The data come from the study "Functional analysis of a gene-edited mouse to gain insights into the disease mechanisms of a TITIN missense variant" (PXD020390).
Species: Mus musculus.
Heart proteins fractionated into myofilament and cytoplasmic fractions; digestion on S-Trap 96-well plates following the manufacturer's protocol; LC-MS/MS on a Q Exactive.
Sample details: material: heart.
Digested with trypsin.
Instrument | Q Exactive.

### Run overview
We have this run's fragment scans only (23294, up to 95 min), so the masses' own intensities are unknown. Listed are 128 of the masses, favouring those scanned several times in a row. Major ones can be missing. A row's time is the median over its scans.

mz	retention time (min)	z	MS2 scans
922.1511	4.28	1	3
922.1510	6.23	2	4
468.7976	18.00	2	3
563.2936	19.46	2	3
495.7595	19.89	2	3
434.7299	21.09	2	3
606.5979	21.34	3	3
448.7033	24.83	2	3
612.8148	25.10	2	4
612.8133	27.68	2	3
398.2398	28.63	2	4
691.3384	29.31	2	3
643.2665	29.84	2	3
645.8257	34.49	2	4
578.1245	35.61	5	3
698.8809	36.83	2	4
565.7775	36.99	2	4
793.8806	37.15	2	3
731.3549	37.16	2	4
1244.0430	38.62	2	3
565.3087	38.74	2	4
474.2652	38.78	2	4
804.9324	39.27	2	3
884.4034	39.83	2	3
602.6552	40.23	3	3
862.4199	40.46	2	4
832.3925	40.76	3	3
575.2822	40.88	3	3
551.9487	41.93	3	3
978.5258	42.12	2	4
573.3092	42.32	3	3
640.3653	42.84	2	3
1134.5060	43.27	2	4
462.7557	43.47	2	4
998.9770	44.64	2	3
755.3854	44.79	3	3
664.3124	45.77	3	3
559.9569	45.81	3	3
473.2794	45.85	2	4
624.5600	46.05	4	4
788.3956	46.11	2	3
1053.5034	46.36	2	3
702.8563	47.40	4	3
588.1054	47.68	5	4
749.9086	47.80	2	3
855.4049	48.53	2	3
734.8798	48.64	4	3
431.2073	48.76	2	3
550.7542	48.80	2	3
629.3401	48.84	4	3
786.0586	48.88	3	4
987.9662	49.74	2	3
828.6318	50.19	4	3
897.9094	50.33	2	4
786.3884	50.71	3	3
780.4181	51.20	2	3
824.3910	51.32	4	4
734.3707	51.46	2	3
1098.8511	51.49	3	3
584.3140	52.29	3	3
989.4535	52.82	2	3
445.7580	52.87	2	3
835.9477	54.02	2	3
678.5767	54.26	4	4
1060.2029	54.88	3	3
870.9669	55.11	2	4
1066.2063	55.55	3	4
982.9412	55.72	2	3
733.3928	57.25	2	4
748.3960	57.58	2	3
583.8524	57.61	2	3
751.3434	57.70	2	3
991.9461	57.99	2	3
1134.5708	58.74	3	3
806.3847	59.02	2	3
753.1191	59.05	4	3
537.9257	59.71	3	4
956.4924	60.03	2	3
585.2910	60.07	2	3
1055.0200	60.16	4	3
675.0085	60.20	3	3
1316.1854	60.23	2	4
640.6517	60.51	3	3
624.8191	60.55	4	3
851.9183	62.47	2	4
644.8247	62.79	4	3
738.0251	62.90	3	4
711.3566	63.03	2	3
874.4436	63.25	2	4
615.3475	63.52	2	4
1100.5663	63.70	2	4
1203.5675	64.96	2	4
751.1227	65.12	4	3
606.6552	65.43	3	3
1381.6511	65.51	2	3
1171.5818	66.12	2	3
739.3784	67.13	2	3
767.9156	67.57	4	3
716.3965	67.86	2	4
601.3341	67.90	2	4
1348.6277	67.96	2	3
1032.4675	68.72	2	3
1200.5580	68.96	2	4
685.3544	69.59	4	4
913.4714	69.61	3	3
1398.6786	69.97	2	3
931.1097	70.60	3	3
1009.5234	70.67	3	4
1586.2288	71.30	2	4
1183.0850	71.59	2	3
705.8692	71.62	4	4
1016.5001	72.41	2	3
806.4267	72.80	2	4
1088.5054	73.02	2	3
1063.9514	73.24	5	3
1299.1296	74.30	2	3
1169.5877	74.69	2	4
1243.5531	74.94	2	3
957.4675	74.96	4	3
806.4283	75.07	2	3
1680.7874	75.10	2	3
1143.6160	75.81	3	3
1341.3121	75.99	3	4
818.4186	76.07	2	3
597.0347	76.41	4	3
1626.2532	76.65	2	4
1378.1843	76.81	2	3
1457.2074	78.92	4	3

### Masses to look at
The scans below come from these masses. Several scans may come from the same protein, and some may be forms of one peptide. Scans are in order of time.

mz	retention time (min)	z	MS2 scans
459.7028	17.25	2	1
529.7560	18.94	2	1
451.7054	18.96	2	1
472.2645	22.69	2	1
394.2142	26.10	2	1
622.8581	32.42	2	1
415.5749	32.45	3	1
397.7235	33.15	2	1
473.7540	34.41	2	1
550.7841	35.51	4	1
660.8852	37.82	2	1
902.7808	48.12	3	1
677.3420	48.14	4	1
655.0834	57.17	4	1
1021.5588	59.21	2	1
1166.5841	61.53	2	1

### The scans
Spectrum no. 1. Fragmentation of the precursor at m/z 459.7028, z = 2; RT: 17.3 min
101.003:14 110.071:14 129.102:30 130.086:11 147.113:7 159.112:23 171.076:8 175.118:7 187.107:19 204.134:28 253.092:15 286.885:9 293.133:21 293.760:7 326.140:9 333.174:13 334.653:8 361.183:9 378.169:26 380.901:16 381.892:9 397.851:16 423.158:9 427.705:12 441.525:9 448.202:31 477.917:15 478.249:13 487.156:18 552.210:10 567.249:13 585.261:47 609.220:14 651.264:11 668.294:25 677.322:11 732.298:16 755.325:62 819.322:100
Peptide: VSM[Oxidation]HDEGK, 0.99
Source protein: Titin (Ttn, A2ASS6)
Identified fragments: 110.071 -> immonium H | 129.102 -> y1-H2O | 130.086 -> y1-NH3 | 147.113 -> y1 | 159.112 -> a2 | 187.107 -> b2 | 204.134 -> y2 | 253.092 -> int. HD | 293.133 -> y5++ | 333.174 -> y3 | 427.705 -> p-CH4SO++ | 448.202 -> y4 | 487.156 -> int. SM[Oxidation]HD | 567.249 -> y5-H2O | 585.261 -> y5 | 668.294 -> y6-CH4SO | 732.298 -> y6 | 755.325 -> y7-CH4SO | 819.322 -> y7

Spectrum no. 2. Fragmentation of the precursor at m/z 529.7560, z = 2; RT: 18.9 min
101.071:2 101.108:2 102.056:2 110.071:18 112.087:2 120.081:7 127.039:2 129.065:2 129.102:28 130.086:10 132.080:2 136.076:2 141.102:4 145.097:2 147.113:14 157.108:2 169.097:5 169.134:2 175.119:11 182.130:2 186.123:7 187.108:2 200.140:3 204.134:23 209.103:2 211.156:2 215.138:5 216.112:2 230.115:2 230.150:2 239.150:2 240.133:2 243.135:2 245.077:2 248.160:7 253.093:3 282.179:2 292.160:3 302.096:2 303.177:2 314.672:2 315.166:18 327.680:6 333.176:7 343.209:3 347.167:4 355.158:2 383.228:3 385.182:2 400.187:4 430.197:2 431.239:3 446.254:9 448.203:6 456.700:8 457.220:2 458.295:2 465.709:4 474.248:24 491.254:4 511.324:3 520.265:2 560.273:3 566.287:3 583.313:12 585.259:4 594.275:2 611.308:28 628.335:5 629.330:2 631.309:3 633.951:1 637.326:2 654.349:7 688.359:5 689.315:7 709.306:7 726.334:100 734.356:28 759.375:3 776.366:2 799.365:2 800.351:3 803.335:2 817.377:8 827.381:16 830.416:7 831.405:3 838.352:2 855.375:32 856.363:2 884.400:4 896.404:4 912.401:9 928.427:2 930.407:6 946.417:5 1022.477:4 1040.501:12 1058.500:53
Relative to scan 1, the neutral mass is about 140.11 Da heavier. Shared peaks include that scan's y1, y2, y3, y4 and y5.
Peptide: RVSMHDEGK, 0.99
Source protein: Titin (Ttn, A2ASS6)
Identified fragments: 101.108 -> immonium K | 102.056 -> immonium E | 110.071 -> immonium H | 112.087 -> immonium R-NH3 | 129.102 -> y1-H2O | 130.086 -> y1-NH3 | 147.113 -> y1 | 186.123 -> y2-H2O | 187.108 -> y2-NH3 | 204.134 -> y2 | 239.150 -> b2-NH3 | 245.077 -> int. DE | 253.093 -> int. HD | 302.096 -> int. DEG | 315.166 -> y3-H2O | 333.176 -> y3 | 343.209 -> b3 | 355.158 -> b6-NH3++ | 430.197 -> y4-H2O | 446.254 -> a4 | 448.203 -> y4 | 456.700 -> b8++ | 457.220 -> b4-NH3 | 474.248 -> b4 | 583.313 -> a5 | 585.259 -> y5 | 594.275 -> b5-NH3 | 611.308 -> b5 | 709.306 -> b6-NH3 | 726.334 -> b6 | 803.335 -> y7 | 827.381 -> a7 | 838.352 -> b7-NH3 | 855.375 -> b7 | 884.400 -> a8 | 912.401 -> b8 | 1058.500 -> p

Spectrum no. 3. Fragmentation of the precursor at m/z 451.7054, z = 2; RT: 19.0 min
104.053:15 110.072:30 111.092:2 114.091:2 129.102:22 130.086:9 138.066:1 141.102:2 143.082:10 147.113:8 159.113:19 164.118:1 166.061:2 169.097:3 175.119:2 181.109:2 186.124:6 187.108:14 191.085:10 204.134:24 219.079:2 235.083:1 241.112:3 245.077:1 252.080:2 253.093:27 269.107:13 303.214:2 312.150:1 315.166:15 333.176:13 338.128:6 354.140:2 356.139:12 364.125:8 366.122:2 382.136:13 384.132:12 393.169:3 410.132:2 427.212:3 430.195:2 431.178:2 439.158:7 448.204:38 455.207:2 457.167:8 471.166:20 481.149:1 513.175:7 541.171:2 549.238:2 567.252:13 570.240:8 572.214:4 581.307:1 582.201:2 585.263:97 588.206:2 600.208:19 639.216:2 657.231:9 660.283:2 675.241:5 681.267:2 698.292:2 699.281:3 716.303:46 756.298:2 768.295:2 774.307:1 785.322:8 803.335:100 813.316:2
Against scan 1, the neutral mass is about 15.99 Da lighter. Shared peaks include that scan's b2, y1, y2, y3, y4 and y5. Moved by the same mass: that scan's y6 to 716.303, y7 to 803.335.
Peptide: VSMHDEGK, 0.99
Source protein: Titin (Ttn, A2ASS6)
Identified fragments: 104.053 -> immonium M | 110.072 -> immonium H | 129.102 -> y1-H2O | 130.086 -> y1-NH3 | 147.113 -> y1 | 159.113 -> a2 | 169.097 -> b2-H2O | 186.124 -> y2-H2O | 187.108 -> b2 | 191.085 -> int. SM-CO | 204.134 -> y2 | 219.079 -> int. SM | 241.112 -> int. MH-CO | 245.077 -> int. DE | 253.093 -> int. HD | 269.107 -> int. MH | 315.166 -> y3-H2O | 333.176 -> y3 | 338.128 -> int. SMH-H2O | 356.139 -> int. SMH | 364.125 -> int. HDE-H2O | 382.136 -> int. HDE | 384.132 -> int. MHD | 393.169 -> y7-H2O++ | 427.212 -> a4 | 430.195 -> y4-H2O | 431.178 -> y4-NH3 | 439.158 -> int. HDEG | 448.204 -> y4 | 455.207 -> b4 | 471.166 -> int. SMHD | 513.175 -> int. MHDE | 567.252 -> y5-H2O | 570.240 -> b5 | 585.263 -> y5 | 681.267 -> b6-H2O | 698.292 -> y6-H2O | 699.281 -> b6 | 716.303 -> y6 | 756.298 -> b7 | 785.322 -> y7-H2O | 803.335 -> y7

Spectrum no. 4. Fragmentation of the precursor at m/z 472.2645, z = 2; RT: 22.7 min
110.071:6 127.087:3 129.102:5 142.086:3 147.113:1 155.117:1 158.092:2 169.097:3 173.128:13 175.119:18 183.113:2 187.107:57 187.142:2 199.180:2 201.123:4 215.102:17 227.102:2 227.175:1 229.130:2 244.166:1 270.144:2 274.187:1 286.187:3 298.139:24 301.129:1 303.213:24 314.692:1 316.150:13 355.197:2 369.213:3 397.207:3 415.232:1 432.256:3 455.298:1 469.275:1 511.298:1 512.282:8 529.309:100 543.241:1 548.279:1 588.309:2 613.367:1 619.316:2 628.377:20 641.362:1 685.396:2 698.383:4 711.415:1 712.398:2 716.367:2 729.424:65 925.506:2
Peptide: DVTVPEKR, 0.99
Source protein: Titin (Ttn, A2ASS6)
Identified fragments: 158.092 -> y1-NH3 | 173.128 -> int. VT-CO | 175.119 -> y1 | 183.113 -> int. VT-H2O | 187.107 -> a2 | 201.123 -> int. VT | 215.102 -> b2 | 227.102 -> int. PE | 286.187 -> y2-NH3 | 298.139 -> b3-H2O | 303.213 -> y2 | 314.692 -> y5++ | 316.150 -> b3 | 355.197 -> int. PEK | 397.207 -> b4-H2O | 415.232 -> y3-NH3 | 432.256 -> y3 | 511.298 -> y4-H2O | 529.309 -> y4 | 628.377 -> y5 | 711.415 -> y6-H2O | 712.398 -> y6-NH3 | 729.424 -> y6

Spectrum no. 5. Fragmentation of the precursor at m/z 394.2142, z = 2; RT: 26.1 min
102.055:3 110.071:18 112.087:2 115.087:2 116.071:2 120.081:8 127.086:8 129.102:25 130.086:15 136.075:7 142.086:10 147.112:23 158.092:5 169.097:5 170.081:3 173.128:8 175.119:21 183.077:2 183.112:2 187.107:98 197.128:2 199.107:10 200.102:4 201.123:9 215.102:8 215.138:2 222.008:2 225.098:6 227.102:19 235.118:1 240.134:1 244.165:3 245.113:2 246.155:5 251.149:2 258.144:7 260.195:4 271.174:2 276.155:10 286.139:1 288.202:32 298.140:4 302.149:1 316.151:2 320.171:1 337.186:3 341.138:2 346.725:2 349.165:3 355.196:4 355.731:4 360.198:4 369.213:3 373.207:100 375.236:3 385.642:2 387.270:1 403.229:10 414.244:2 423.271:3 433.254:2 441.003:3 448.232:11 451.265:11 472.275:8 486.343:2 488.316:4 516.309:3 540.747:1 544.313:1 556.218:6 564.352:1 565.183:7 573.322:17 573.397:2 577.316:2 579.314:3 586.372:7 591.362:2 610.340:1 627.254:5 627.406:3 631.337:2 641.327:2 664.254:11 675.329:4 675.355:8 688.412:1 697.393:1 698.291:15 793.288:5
Against scan 4, the neutral mass is about 156.10 Da lighter. The peaks in common include that scan's b2 and b3. Shifted by that mass: that scan's y2 to 147.112 (y1 here), y3 to 276.155 (y2 here), y4 to 373.207 (y3 here), y5 to 472.275 (y4 here), y6 to 573.322 (y5 here).
Peptide: DVTVPEK, 0.99
Source protein: Titin (Ttn, A2ASS6)
Identified fragments: 102.055 -> immonium E | 129.102 -> y1-H2O | 130.086 -> y1-NH3 | 147.112 -> y1 | 173.128 -> int. VT-CO | 183.112 -> int. VT-H2O | 187.107 -> a2 | 197.128 -> int. VP | 199.107 -> int. PE-CO | 201.123 -> int. VT | 215.102 -> b2 | 227.102 -> int. PE | 258.144 -> y2-H2O | 276.155 -> y2 | 298.140 -> b3-H2O | 316.151 -> b3 | 355.196 -> y3-H2O | 373.207 -> y3 | 472.275 -> y4 | 573.322 -> y5

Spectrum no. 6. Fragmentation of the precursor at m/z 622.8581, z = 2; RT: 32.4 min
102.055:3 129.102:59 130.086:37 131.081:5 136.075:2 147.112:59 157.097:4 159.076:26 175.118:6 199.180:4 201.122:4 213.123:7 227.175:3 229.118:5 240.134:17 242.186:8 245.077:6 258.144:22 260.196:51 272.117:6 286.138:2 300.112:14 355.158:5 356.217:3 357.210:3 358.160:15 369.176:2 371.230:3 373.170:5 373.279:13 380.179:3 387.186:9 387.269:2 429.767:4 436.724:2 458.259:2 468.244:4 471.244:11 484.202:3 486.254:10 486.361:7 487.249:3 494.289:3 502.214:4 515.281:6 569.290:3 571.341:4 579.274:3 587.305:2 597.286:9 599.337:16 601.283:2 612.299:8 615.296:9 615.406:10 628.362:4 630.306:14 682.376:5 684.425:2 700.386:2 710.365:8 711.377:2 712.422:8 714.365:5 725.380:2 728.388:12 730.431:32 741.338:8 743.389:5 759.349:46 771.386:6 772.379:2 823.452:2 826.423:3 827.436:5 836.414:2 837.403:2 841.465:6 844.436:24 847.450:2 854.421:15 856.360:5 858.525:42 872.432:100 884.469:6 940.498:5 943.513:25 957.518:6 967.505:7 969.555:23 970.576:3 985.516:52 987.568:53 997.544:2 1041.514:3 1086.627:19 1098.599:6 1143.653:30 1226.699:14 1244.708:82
Peptide: TGVEKDEIILK, 0.99
Source protein: Titin (Ttn, A2ASS6)
Identified fragments: 102.055 -> immonium E | 129.102 -> y1-H2O | 130.086 -> y1-NH3 | 131.081 -> a2 | 147.112 -> y1 | 157.097 -> int. GV | 159.076 -> b2 | 199.180 -> int. II-CO | 201.122 -> int. VE-CO | 227.175 -> int. II | 229.118 -> int. VE | 240.134 -> b3-H2O | 242.186 -> y2-H2O | 245.077 -> int. DE | 258.144 -> b3 | 260.196 -> y2 | 286.138 -> int. GVE | 355.158 -> int. EKD-H2O | 356.217 -> int. EII | 357.210 -> y6-NH3++ | 358.160 -> int. DEI | 369.176 -> b4-H2O | 373.170 -> int. EKD | 373.279 -> y3 | 380.179 -> b7++ | 387.186 -> b4 | 429.767 -> y7++ | 436.724 -> b8++ | 471.244 -> int. DEII | 486.254 -> int. KDEI | 486.361 -> y4 | 494.289 -> y8++ | 502.214 -> int. EKDE | 515.281 -> b5 | 612.299 -> b6-H2O | 615.406 -> y5 | 630.306 -> b6 | 712.422 -> y6-H2O | 730.431 -> y6 | 741.338 -> b7-H2O | 759.349 -> b7 | 844.436 -> a8 | 854.421 -> b8-H2O | 858.525 -> y7 | 872.432 -> b8 | 957.518 -> a9 | 967.505 -> b9-H2O | 969.555 -> y8-H2O | 985.516 -> b9 | 987.568 -> y8 | 1086.627 -> y9 | 1098.599 -> b10 | 1143.653 -> y10 | 1244.708 -> p

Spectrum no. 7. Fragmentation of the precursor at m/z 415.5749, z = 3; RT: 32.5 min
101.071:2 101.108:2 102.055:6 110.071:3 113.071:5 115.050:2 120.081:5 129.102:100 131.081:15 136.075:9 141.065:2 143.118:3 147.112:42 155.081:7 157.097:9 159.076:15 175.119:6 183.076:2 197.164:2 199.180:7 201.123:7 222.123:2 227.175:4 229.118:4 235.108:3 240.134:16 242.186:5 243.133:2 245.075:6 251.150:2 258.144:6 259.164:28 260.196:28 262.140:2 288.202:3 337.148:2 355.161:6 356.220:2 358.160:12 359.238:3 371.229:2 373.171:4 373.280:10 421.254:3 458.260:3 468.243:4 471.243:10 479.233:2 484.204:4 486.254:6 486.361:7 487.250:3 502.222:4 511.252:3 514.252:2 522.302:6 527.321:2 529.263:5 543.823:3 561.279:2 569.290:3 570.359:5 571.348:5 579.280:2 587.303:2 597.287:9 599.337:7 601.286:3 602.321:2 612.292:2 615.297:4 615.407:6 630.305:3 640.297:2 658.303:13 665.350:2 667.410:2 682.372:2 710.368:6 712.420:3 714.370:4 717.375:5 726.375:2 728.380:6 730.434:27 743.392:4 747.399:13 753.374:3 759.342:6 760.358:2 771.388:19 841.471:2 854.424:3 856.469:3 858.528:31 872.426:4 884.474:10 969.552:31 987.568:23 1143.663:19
The same neutral mass as scan 6, in a different charge state and at about the same time. Shared peaks include scan 6's y2, y3, y4, y5, y6, y7, y8 and y10.
Peptide: TGVEKDEIILK, 0.99
Source protein: Titin (Ttn, A2ASS6)
Identified fragments: 101.108 -> immonium K | 102.055 -> immonium E | 129.102 -> y1-H2O | 131.081 -> a2 | 141.065 -> b2-H2O | 147.112 -> y1 | 159.076 -> b2 | 240.134 -> b3-H2O | 242.186 -> y2-H2O | 258.144 -> b3 | 260.196 -> y2 | 355.161 -> int. EKD-H2O | 356.220 -> int. EII | 358.160 -> int. DEI | 373.171 -> int. EKD | 373.280 -> y3 | 421.254 -> y7-NH3++ | 471.243 -> int. DEII | 486.254 -> int. KDEI | 486.361 -> y4 | 543.823 -> y9++ | 612.292 -> b6-H2O | 615.407 -> y5 | 630.305 -> b6 | 712.420 -> y6-H2O | 730.434 -> y6 | 854.424 -> b8-H2O | 858.528 -> y7 | 872.426 -> b8 | 969.552 -> y8-H2O | 987.568 -> y8 | 1143.663 -> y10

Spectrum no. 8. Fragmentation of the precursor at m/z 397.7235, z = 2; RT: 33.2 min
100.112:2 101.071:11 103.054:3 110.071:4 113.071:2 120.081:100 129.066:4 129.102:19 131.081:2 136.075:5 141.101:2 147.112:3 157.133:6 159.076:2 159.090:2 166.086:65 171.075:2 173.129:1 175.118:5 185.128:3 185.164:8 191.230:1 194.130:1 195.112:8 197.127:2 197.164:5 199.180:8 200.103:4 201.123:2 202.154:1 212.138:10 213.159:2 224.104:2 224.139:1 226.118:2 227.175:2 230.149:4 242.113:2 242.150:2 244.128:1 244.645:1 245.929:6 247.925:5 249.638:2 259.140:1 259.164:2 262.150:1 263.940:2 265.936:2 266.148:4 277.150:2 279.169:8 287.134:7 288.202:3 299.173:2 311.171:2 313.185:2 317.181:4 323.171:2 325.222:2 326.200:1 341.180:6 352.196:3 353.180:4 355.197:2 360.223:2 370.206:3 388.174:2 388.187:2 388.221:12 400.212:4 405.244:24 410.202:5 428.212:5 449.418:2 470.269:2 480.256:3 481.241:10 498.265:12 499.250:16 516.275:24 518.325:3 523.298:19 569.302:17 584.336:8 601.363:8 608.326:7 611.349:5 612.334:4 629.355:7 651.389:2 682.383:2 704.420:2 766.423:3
Peptide: KTSAQLF, 0.95
Source protein: Titin (Ttn, A2ASS6)
Identified fragments: 101.071 -> immonium Q | 120.081 -> immonium F | 131.081 -> int. SA-CO | 159.076 -> int. SA | 166.086 -> y1 | 200.103 -> int. AQ | 202.154 -> a2 | 212.138 -> b2-H2O | 230.149 -> b2 | 242.150 -> int. QL | 249.638 -> b5-H2O++ | 279.169 -> y2 | 287.134 -> int. SAQ | 299.173 -> b3-H2O | 313.185 -> int. AQL | 317.181 -> b3 | 360.223 -> a4 | 370.206 -> b4-H2O | 388.221 -> b4 | 498.265 -> b5-H2O | 499.250 -> b5-NH3 | 516.275 -> b5 | 601.363 -> a6 | 611.349 -> b6-H2O | 612.334 -> b6-NH3 | 629.355 -> b6

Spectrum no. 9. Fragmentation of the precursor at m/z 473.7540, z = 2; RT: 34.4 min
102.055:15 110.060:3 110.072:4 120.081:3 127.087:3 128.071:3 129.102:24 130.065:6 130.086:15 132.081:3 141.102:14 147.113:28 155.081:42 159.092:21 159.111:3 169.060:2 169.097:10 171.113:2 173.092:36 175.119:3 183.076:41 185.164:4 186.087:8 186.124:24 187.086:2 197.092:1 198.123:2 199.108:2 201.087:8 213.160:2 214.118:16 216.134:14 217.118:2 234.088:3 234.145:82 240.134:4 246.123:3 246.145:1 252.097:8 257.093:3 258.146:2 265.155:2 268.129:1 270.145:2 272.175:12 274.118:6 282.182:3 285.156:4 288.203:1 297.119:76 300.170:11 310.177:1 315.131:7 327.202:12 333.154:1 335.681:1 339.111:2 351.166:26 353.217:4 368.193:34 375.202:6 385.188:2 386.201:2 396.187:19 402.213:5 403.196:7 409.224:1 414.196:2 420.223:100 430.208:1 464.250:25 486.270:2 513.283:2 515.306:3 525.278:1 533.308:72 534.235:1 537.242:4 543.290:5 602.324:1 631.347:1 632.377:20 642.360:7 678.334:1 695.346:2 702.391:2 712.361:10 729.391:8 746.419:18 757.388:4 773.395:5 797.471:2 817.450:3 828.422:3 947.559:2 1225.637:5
Peptide: EANVIWSK, 0.99
Source protein: Titin (Ttn, A2ASS6)
Identified fragments: 102.055 -> a1 | 129.102 -> y1-H2O | 130.086 -> y1-NH3 | 147.113 -> y1 | 159.092 -> immonium W | 173.092 -> a2 | 183.076 -> b2-H2O | 185.164 -> int. VI-CO | 186.087 -> int. AN | 186.124 -> int. NV-CO | 201.087 -> b2 | 213.160 -> int. VI | 214.118 -> int. NV | 216.134 -> y2-H2O | 217.118 -> y2-NH3 | 234.145 -> y2 | 246.123 -> int. WS-CO | 272.175 -> int. IW-CO | 274.118 -> int. WS | 285.156 -> int. ANV | 297.119 -> b3-H2O | 300.170 -> int. IW | 315.131 -> b3 | 327.202 -> int. NVI | 386.201 -> a4 | 396.187 -> b4-H2O | 402.213 -> y3-H2O | 403.196 -> y3-NH3 | 414.196 -> b4 | 420.223 -> y3 | 486.270 -> int. VIWS | 513.283 -> int. NVIW | 533.308 -> y4 | 632.377 -> y5 | 695.346 -> b6-H2O | 729.391 -> y6-NH3 | 746.419 -> y6 | 817.450 -> y7

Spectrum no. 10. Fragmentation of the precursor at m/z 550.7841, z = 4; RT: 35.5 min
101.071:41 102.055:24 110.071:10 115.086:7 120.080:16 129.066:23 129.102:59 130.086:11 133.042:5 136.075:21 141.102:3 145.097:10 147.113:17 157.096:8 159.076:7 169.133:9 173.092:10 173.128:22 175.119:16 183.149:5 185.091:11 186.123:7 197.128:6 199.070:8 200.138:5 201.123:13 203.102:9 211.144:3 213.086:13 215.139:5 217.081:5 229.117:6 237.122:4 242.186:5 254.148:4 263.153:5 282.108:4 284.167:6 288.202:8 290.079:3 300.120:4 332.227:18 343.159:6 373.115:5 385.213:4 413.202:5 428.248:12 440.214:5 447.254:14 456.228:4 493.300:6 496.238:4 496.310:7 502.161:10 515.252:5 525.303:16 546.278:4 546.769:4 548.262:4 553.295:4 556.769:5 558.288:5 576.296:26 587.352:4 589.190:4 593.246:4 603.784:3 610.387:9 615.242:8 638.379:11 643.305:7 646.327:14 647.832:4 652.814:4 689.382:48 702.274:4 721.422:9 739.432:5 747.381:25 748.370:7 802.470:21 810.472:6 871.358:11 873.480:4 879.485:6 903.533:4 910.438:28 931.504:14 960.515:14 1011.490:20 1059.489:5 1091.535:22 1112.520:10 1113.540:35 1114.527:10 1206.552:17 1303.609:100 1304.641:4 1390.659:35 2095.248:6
Peptide: LKGEPLTASPDC[Carbamidomethyl]EIIEDGKK, 0.99
Source protein: Titin (Ttn, A2ASS6)
Identified fragments: 102.055 -> immonium E | 129.102 -> y1-H2O | 130.086 -> y1-NH3 | 133.042 -> immonium C(cam) | 141.102 -> b3-H2O++ | 145.097 -> int. TA-CO | 147.113 -> y1 | 157.096 -> int. SP-CO | 159.076 -> int. AS | 173.092 -> int. TA | 183.149 -> int. PL-CO | 185.091 -> int. SP | 186.123 -> int. KG | 197.128 -> int. LT-H2O | 211.144 -> int. PL | 213.086 -> int. PD | 215.139 -> int. LT | 242.186 -> b2 | 254.148 -> b5-H2O++ | 263.153 -> b5++ | 282.108 -> int. SPD-H2O | 290.079 -> int. C[Carbamidomethyl]E | 300.120 -> int. SPD | 332.227 -> y3 | 373.115 -> int. PDC[Carbamidomethyl] | 428.248 -> b4 | 447.254 -> y4 | 502.161 -> int. PDC[Carbamidomethyl]E | 525.303 -> b5 | 546.278 -> y9++ | 558.288 -> y5-H2O | 576.296 -> y5 | 603.784 -> y10++ | 610.387 -> a6 | 615.242 -> int. PDC[Carbamidomethyl]EI | 638.379 -> b6 | 643.305 -> y11-H2O++ | 689.382 -> y6 | 721.422 -> b7-H2O | 739.432 -> b7 | 802.470 -> y7 | 810.472 -> b8 | 879.485 -> b9-H2O | 931.504 -> y8 | 1091.535 -> y9 | 1206.552 -> y10 | 1303.609 -> y11 | 1390.659 -> y12

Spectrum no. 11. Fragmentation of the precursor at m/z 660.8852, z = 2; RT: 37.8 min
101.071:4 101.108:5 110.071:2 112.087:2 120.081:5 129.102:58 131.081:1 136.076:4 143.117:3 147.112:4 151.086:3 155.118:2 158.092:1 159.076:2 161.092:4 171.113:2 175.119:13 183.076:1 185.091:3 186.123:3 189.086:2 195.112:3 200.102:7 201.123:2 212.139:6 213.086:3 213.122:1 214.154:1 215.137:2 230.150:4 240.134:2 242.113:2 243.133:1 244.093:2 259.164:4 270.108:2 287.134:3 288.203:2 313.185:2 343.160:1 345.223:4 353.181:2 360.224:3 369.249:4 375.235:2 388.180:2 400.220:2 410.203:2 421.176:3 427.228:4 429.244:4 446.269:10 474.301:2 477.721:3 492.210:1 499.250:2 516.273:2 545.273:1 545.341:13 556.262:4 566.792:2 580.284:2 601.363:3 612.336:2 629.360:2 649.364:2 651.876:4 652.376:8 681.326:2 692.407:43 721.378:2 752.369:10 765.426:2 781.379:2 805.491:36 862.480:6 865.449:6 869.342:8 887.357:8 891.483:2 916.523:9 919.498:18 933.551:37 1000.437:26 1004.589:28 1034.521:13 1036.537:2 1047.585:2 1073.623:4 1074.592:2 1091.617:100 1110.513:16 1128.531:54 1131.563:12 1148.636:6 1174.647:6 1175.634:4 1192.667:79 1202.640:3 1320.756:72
Compared with scan 8, the neutral mass is about 526.32 Da heavier. Recurring here: scan 8's b2, b5 and b6. Moved by the same mass: that scan's y1 to 692.407 (y6 here), y2 to 805.491 (y7 here).
Peptide: KTSAQLFVTGIR, 0.99
Source protein: Titin (Ttn, A2ASS6)
Identified fragments: 101.071 -> immonium Q | 101.108 -> a1 | 112.087 -> immonium R-NH3 | 120.081 -> immonium F | 131.081 -> int. SA-CO | 143.117 -> int. GI-CO | 158.092 -> y1-NH3 | 159.076 -> int. SA | 161.092 -> int. TS-CO | 171.113 -> int. GI | 175.119 -> y1 | 189.086 -> int. TS | 200.102 -> int. AQ | 201.123 -> int. VT | 212.139 -> b2-H2O | 213.122 -> b2-NH3 | 230.150 -> b2 | 287.134 -> int. SAQ | 288.203 -> y2 | 313.185 -> int. AQL | 345.223 -> y3 | 360.224 -> int. LFV | 388.180 -> int. TSAQ | 400.220 -> int. SAQL | 429.244 -> y4-NH3 | 446.269 -> y4 | 499.250 -> b5-NH3 | 516.273 -> b5 | 545.341 -> y5 | 601.363 -> a6 | 612.336 -> b6-NH3 | 629.360 -> b6 | 651.876 -> p-H2O++ | 652.376 -> p-NH3++ | 692.407 -> y6 | 805.491 -> y7 | 916.523 -> y8-NH3 | 933.551 -> y8 | 1004.589 -> y9 | 1074.592 -> y10-NH3 | 1091.617 -> y10 | 1174.647 -> y11-H2O | 1175.634 -> y11-NH3 | 1192.667 -> y11 | 1320.756 -> p

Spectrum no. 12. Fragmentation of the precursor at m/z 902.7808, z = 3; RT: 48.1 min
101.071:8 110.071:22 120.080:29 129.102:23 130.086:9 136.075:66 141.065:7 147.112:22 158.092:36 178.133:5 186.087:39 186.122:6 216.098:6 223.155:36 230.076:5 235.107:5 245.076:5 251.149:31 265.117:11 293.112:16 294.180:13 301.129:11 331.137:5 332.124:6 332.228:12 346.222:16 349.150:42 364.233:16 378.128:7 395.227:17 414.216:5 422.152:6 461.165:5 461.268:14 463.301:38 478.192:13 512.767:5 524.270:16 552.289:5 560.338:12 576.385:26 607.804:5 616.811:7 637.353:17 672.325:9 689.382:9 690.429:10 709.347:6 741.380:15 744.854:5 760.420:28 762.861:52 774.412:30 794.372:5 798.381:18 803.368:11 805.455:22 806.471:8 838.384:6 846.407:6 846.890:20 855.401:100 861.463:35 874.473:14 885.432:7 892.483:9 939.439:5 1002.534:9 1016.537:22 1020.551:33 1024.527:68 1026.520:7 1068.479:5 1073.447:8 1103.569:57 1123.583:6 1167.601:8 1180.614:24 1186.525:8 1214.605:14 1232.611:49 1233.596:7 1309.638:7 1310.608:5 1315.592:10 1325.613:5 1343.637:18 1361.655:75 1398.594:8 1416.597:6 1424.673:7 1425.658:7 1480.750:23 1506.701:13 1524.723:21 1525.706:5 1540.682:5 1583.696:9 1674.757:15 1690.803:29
Peptide: HILVINDSQFDDEGVYTAEVEGKK, 0.99
Source protein: Titin (Ttn, A2ASS6)
Identified fragments: 101.071 -> immonium Q | 110.071 -> immonium H | 120.080 -> immonium F | 129.102 -> y1-H2O | 130.086 -> y1-NH3 | 136.075 -> immonium Y | 147.112 -> y1 | 223.155 -> a2 | 251.149 -> b2 | 332.228 -> y3 | 346.222 -> b3-H2O | 364.233 -> b3 | 378.128 -> int. FDD | 461.268 -> y4 | 463.301 -> b4 | 478.192 -> int. DSQF | 512.767 -> y9++ | 560.338 -> y5 | 576.385 -> b5 | 689.382 -> y6 | 690.429 -> b6 | 760.420 -> y7 | 805.455 -> b7 | 861.463 -> y8 | 874.473 -> b8-H2O | 892.483 -> b8 | 1002.534 -> b9-H2O | 1020.551 -> b9 | 1024.527 -> y9 | 1123.583 -> y10 | 1167.601 -> b10 | 1180.614 -> y11 | 1424.673 -> y13

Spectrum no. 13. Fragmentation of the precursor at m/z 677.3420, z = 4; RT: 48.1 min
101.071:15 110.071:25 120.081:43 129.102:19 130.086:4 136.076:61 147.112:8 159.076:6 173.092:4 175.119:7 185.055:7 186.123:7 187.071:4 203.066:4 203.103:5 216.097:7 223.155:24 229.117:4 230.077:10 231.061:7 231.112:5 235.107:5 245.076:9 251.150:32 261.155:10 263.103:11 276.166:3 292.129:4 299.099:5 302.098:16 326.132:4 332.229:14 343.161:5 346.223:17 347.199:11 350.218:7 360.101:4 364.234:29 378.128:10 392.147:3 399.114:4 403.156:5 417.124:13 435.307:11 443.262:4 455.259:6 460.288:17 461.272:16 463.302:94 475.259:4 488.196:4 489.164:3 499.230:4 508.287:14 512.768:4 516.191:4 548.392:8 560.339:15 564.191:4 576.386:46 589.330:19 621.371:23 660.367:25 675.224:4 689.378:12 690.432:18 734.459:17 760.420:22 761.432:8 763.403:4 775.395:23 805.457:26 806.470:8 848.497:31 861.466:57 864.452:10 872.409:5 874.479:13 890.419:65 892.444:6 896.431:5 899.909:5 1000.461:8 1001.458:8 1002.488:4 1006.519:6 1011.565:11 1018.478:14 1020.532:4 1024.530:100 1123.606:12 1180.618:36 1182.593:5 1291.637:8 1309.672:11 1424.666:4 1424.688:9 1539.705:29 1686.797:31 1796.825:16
Same neutral mass as scan 12, in a different charge state and at about the same time. The peaks in common include that scan's y6, y7, y8, y9, y9++, y10, y11 and y13.
Peptide: HILVINDSQFDDEGVYTAEVEGKK, 0.90
Source protein: Titin (Ttn, A2ASS6)
Identified fragments: 101.071 -> immonium Q | 110.071 -> immonium H | 120.081 -> immonium F | 129.102 -> y1-H2O | 130.086 -> y1-NH3 | 136.076 -> immonium Y | 147.112 -> y1 | 173.092 -> int. TA | 185.055 -> int. DS-H2O | 186.123 -> int. GK | 187.071 -> int. EG | 203.066 -> int. DS | 216.097 -> int. SQ | 223.155 -> a2 | 229.117 -> int. EV | 230.077 -> int. ND | 231.061 -> int. DD | 235.107 -> int. FD-CO | 245.076 -> int. DE | 251.150 -> b2 | 263.103 -> int. FD | 302.098 -> int. DEG | 332.229 -> y3 | 343.161 -> int. IND | 346.223 -> b3-H2O | 360.101 -> int. DDE | 364.234 -> b3 | 378.128 -> int. FDD | 417.124 -> int. DDEG | 435.307 -> a4 | 443.262 -> y4-H2O | 461.272 -> y4 | 463.302 -> b4 | 512.768 -> y9++ | 548.392 -> a5 | 560.339 -> y5 | 576.386 -> b5 | 689.378 -> y6 | 690.432 -> b6 | 760.420 -> y7 | 805.457 -> b7 | 861.466 -> y8 | 874.479 -> b8-H2O | 1006.519 -> y9-H2O | 1024.530 -> y9 | 1123.606 -> y10 | 1180.618 -> y11 | 1309.672 -> y12 | 1424.688 -> y13 | 1539.705 -> y14 | 1686.797 -> y15 | 1796.825 -> y16-H2O
Apparently also in the isolation window: SAIVHLINYQDDAELATR/3 at m/z 677.02, with 159.076 -> b2 | 175.119 -> y1 | 276.166 -> y2 | 460.288 -> y4 | 508.287 -> b5 | 589.330 -> y5 | 621.371 -> b6 | 660.367 -> y6 | 734.459 -> b7 | 775.395 -> y7 | 848.497 -> b8 | 890.419 -> y8 | 1011.565 -> b9 | 1018.478 -> y9

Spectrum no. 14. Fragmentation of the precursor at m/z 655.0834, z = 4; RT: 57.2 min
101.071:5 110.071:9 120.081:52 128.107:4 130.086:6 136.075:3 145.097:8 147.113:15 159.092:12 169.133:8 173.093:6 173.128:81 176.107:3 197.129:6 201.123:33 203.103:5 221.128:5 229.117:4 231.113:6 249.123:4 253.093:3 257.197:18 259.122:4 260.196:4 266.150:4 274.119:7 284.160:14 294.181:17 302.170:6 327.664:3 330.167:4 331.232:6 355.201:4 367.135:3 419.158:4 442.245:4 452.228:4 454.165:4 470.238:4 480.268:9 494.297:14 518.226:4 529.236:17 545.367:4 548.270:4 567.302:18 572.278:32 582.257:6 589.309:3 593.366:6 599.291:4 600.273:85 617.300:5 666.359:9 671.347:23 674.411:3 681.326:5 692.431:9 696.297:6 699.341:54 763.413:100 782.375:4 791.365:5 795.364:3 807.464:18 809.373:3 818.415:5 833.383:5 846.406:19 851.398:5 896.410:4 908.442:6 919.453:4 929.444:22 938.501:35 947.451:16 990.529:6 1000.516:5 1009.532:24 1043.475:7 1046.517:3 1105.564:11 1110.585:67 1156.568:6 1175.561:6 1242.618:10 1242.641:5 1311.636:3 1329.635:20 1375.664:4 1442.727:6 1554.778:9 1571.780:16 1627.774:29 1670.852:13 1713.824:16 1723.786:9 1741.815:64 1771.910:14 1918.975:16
Peptide: ERENAVFTVELSHDNIPVSWFK, 0.99
Source protein: Titin (Ttn, A2ASS6)
Identified fragments: 110.071 -> immonium H | 120.081 -> immonium F | 130.086 -> y1-NH3 | 147.113 -> y1 | 159.092 -> immonium W | 169.133 -> int. PV-CO | 197.129 -> int. PV | 221.128 -> int. FT-CO | 229.117 -> int. VE | 231.113 -> int. FT-H2O | 249.123 -> int. FT | 253.093 -> int. HD | 266.150 -> int. PVS-H2O | 274.119 -> int. SW | 284.160 -> int. PVS | 294.181 -> y2 | 330.167 -> int. TVE | 367.135 -> int. HDN | 454.165 -> int. SHDN | 470.238 -> int. PVSW | 480.268 -> y3 | 529.236 -> b4 | 567.302 -> y4 | 572.278 -> a5 | 582.257 -> b5-H2O | 600.273 -> b5 | 666.359 -> y5 | 671.347 -> a6 | 681.326 -> b6-H2O | 699.341 -> b6 | 763.413 -> y6 | 818.415 -> a7 | 846.406 -> b7 | 919.453 -> b16-NH3++ | 929.444 -> b8-H2O | 947.451 -> b8 | 990.529 -> y8 | 1000.516 -> y17-H2O++ | 1009.532 -> y17++ | 1046.517 -> b9 | 1105.564 -> y9 | 1175.561 -> b10 | 1242.618 -> y10 | 1311.636 -> y11-H2O | 1329.635 -> y11 | 1375.664 -> b12 | 1442.727 -> y12 | 1554.778 -> y13-NH3 | 1571.780 -> y13 | 1627.774 -> b14 | 1670.852 -> y14 | 1713.824 -> a15 | 1723.786 -> b15-H2O | 1741.815 -> b15 | 1771.910 -> y15 | 1918.975 -> y16
Apparently also in the isolation window: TVTAMDVVYALK/2 at m/z 655.86, with 201.123 -> b2 | 260.196 -> y2 | 302.170 -> b3 | 331.232 -> y3 | 494.297 -> y4 | 593.366 -> y5 | 692.431 -> y6 | 807.464 -> y7 | 938.501 -> y8 | 1110.585 -> y10

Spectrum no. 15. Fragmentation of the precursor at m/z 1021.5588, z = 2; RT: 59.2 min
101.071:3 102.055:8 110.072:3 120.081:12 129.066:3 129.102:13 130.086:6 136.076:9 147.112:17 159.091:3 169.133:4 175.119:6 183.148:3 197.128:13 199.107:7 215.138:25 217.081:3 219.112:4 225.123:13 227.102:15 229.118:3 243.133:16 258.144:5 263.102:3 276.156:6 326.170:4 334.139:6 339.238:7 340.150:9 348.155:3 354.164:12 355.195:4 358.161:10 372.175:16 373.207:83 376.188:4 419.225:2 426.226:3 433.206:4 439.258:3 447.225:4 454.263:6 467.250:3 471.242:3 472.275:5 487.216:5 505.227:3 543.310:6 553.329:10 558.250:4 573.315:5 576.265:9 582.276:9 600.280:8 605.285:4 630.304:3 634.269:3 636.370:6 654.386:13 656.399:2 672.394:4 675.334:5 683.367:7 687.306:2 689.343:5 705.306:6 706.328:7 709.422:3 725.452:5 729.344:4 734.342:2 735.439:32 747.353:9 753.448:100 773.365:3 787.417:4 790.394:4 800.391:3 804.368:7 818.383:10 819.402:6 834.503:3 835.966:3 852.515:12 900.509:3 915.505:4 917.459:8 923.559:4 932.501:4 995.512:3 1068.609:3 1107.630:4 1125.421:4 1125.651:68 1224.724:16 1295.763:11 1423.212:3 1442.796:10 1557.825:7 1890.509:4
Against scan 5, the neutral mass is about 1254.69 Da heavier. The peaks in common include that scan's y1, y2, y3, y4 and y5.
Peptide: EIELDFAVPLKDVTVPEK, 0.99
Source protein: Titin (Ttn, A2ASS6)
Identified fragments: 102.055 -> a1 | 120.081 -> immonium F | 129.102 -> y1-H2O | 130.086 -> y1-NH3 | 147.112 -> y1 | 169.133 -> int. VP-CO | 197.128 -> int. VP | 199.107 -> int. PE-CO | 215.138 -> a2 | 219.112 -> int. FA | 225.123 -> b2-H2O | 227.102 -> int. PE | 229.118 -> int. LD | 243.133 -> b2 | 258.144 -> y2-H2O | 263.102 -> int. DF | 276.156 -> y2 | 326.170 -> int. VPE | 334.139 -> int. DFA | 339.238 -> int. PLK | 340.150 -> int. ELD-H2O | 354.164 -> b3-H2O | 355.195 -> y3-H2O | 358.161 -> int. ELD | 372.175 -> b3 | 373.207 -> y3 | 376.188 -> int. LDF | 433.206 -> int. DFAV | 447.225 -> int. LDFA | 454.263 -> y4-H2O | 467.250 -> b4-H2O | 471.242 -> int. IELD | 472.275 -> y4 | 505.227 -> int. ELDF | 553.329 -> int. PLKDV | 573.315 -> y5 | 582.276 -> b5-H2O | 600.280 -> b5 | 654.386 -> y6-H2O | 672.394 -> y6 | 729.344 -> b6-H2O | 747.353 -> b6 | 787.417 -> y7 | 790.394 -> a7 | 800.391 -> b7-H2O | 818.383 -> b7 | 835.966 -> y15++ | 900.509 -> y16++ | 915.505 -> y8 | 917.459 -> b8 | 1107.630 -> y10-H2O | 1125.651 -> y10 | 1224.724 -> y11 | 1295.763 -> y12 | 1557.825 -> y14

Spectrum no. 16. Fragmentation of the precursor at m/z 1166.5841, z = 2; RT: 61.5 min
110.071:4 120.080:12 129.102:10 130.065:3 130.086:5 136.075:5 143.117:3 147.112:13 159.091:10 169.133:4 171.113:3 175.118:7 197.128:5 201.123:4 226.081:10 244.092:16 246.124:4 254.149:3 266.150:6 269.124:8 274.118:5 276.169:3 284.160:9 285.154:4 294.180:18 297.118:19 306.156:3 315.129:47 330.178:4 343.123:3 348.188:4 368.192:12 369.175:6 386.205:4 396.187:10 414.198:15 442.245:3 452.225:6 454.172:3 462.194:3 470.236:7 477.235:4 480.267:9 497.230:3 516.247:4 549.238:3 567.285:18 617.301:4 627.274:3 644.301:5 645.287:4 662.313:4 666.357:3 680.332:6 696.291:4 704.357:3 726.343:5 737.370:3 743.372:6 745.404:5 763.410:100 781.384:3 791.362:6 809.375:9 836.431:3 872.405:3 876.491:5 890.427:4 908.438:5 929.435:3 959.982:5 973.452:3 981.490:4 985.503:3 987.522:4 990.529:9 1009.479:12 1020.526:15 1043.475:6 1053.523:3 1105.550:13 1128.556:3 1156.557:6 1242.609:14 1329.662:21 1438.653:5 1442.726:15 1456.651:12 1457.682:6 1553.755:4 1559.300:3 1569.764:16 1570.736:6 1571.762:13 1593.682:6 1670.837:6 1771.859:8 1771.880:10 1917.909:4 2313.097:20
Relative to scan 14, the neutral mass is about 285.15 Da lighter. Recurring here: that scan's y8, y9, y10, y11, y12, y13, y14 and y15. Moved by the same mass: that scan's b4 to 244.092 (b2 here), b5 to 315.129 (b3 here), b6 to 414.198 (b4 here), b8 to 662.313 (b6 here), b10 to 890.427 (b8 here).
Peptide: ENAVFTVELSHDNIPVSWFK, 0.99
Source protein: Titin (Ttn, A2ASS6)
Identified fragments: 110.071 -> immonium H | 120.080 -> immonium F | 129.102 -> y1-H2O | 130.086 -> y1-NH3 | 143.117 -> int. AV-CO | 147.112 -> y1 | 159.091 -> immonium W | 169.133 -> int. PV-CO | 171.113 -> int. AV | 197.128 -> int. PV | 201.123 -> int. TV | 226.081 -> b2-H2O | 244.092 -> b2 | 246.124 -> int. SW-CO | 266.150 -> int. PVS-H2O | 274.118 -> int. SW | 276.169 -> y2-H2O | 284.160 -> int. PVS | 285.154 -> int. NAV | 294.180 -> y2 | 297.118 -> b3-H2O | 315.129 -> b3 | 330.178 -> int. VFT-H2O | 348.188 -> int. VFT | 396.187 -> b4-H2O | 414.198 -> b4 | 470.236 -> int. PVSW | 477.235 -> int. FTVE | 480.267 -> y3 | 567.285 -> y4 | 617.301 -> int. PVSWF | 644.301 -> b6-H2O | 645.287 -> b6-NH3 | 662.313 -> b6 | 666.357 -> y5 | 743.372 -> b7-H2O | 745.404 -> y6-H2O | 763.410 -> y6 | 872.405 -> b8-H2O | 876.491 -> y7 | 890.427 -> b8 | 959.982 -> y16++ | 985.503 -> b9-H2O | 990.529 -> y8 | 1105.550 -> y9 | 1242.609 -> y10 | 1329.662 -> y11 | 1438.653 -> b13-H2O | 1442.726 -> y12 | 1456.651 -> b13 | 1553.755 -> y13-H2O | 1569.764 -> b14 | 1571.762 -> y13 | 1670.837 -> y14 | 1771.880 -> y15

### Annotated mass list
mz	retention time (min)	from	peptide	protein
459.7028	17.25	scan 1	VSM[Oxidation]HDEGK	Ttn
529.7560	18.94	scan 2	RVSMHDEGK	Ttn
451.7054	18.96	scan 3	VSMHDEGK	Ttn
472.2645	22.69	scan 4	DVTVPEKR	Ttn
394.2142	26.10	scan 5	DVTVPEK	Ttn
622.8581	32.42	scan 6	TGVEKDEIILK	Ttn
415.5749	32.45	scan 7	TGVEKDEIILK	Ttn
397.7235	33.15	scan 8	KTSAQLF	Ttn
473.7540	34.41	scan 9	EANVIWSK	Ttn
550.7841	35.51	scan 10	LKGEPLTASPDC[Carbamidomethyl]EIIEDGKK	Ttn
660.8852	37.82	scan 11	KTSAQLFVTGIR	Ttn
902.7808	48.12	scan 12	HILVINDSQFDDEGVYTAEVEGKK	Ttn
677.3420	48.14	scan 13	HILVINDSQFDDEGVYTAEVEGKK	Ttn
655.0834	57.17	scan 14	ERENAVFTVELSHDNIPVSWFK	Ttn
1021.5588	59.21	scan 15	EIELDFAVPLKDVTVPEK	Ttn
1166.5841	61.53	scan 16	ENAVFTVELSHDNIPVSWFK	Ttn

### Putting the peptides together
- Scans 1, 2, 3, 4, 5, 6, 7, 8, 9, 10, 11, 12, 13, 14, 15 and 16: 13 peptides of Titin (Ttn, A2ASS6). These scans cover residues 13272-13290, 13301-13308, 13328-13362, 13462-13472, 13574-13593, 13731-13752 and 13762-13770 of its 35213 residues.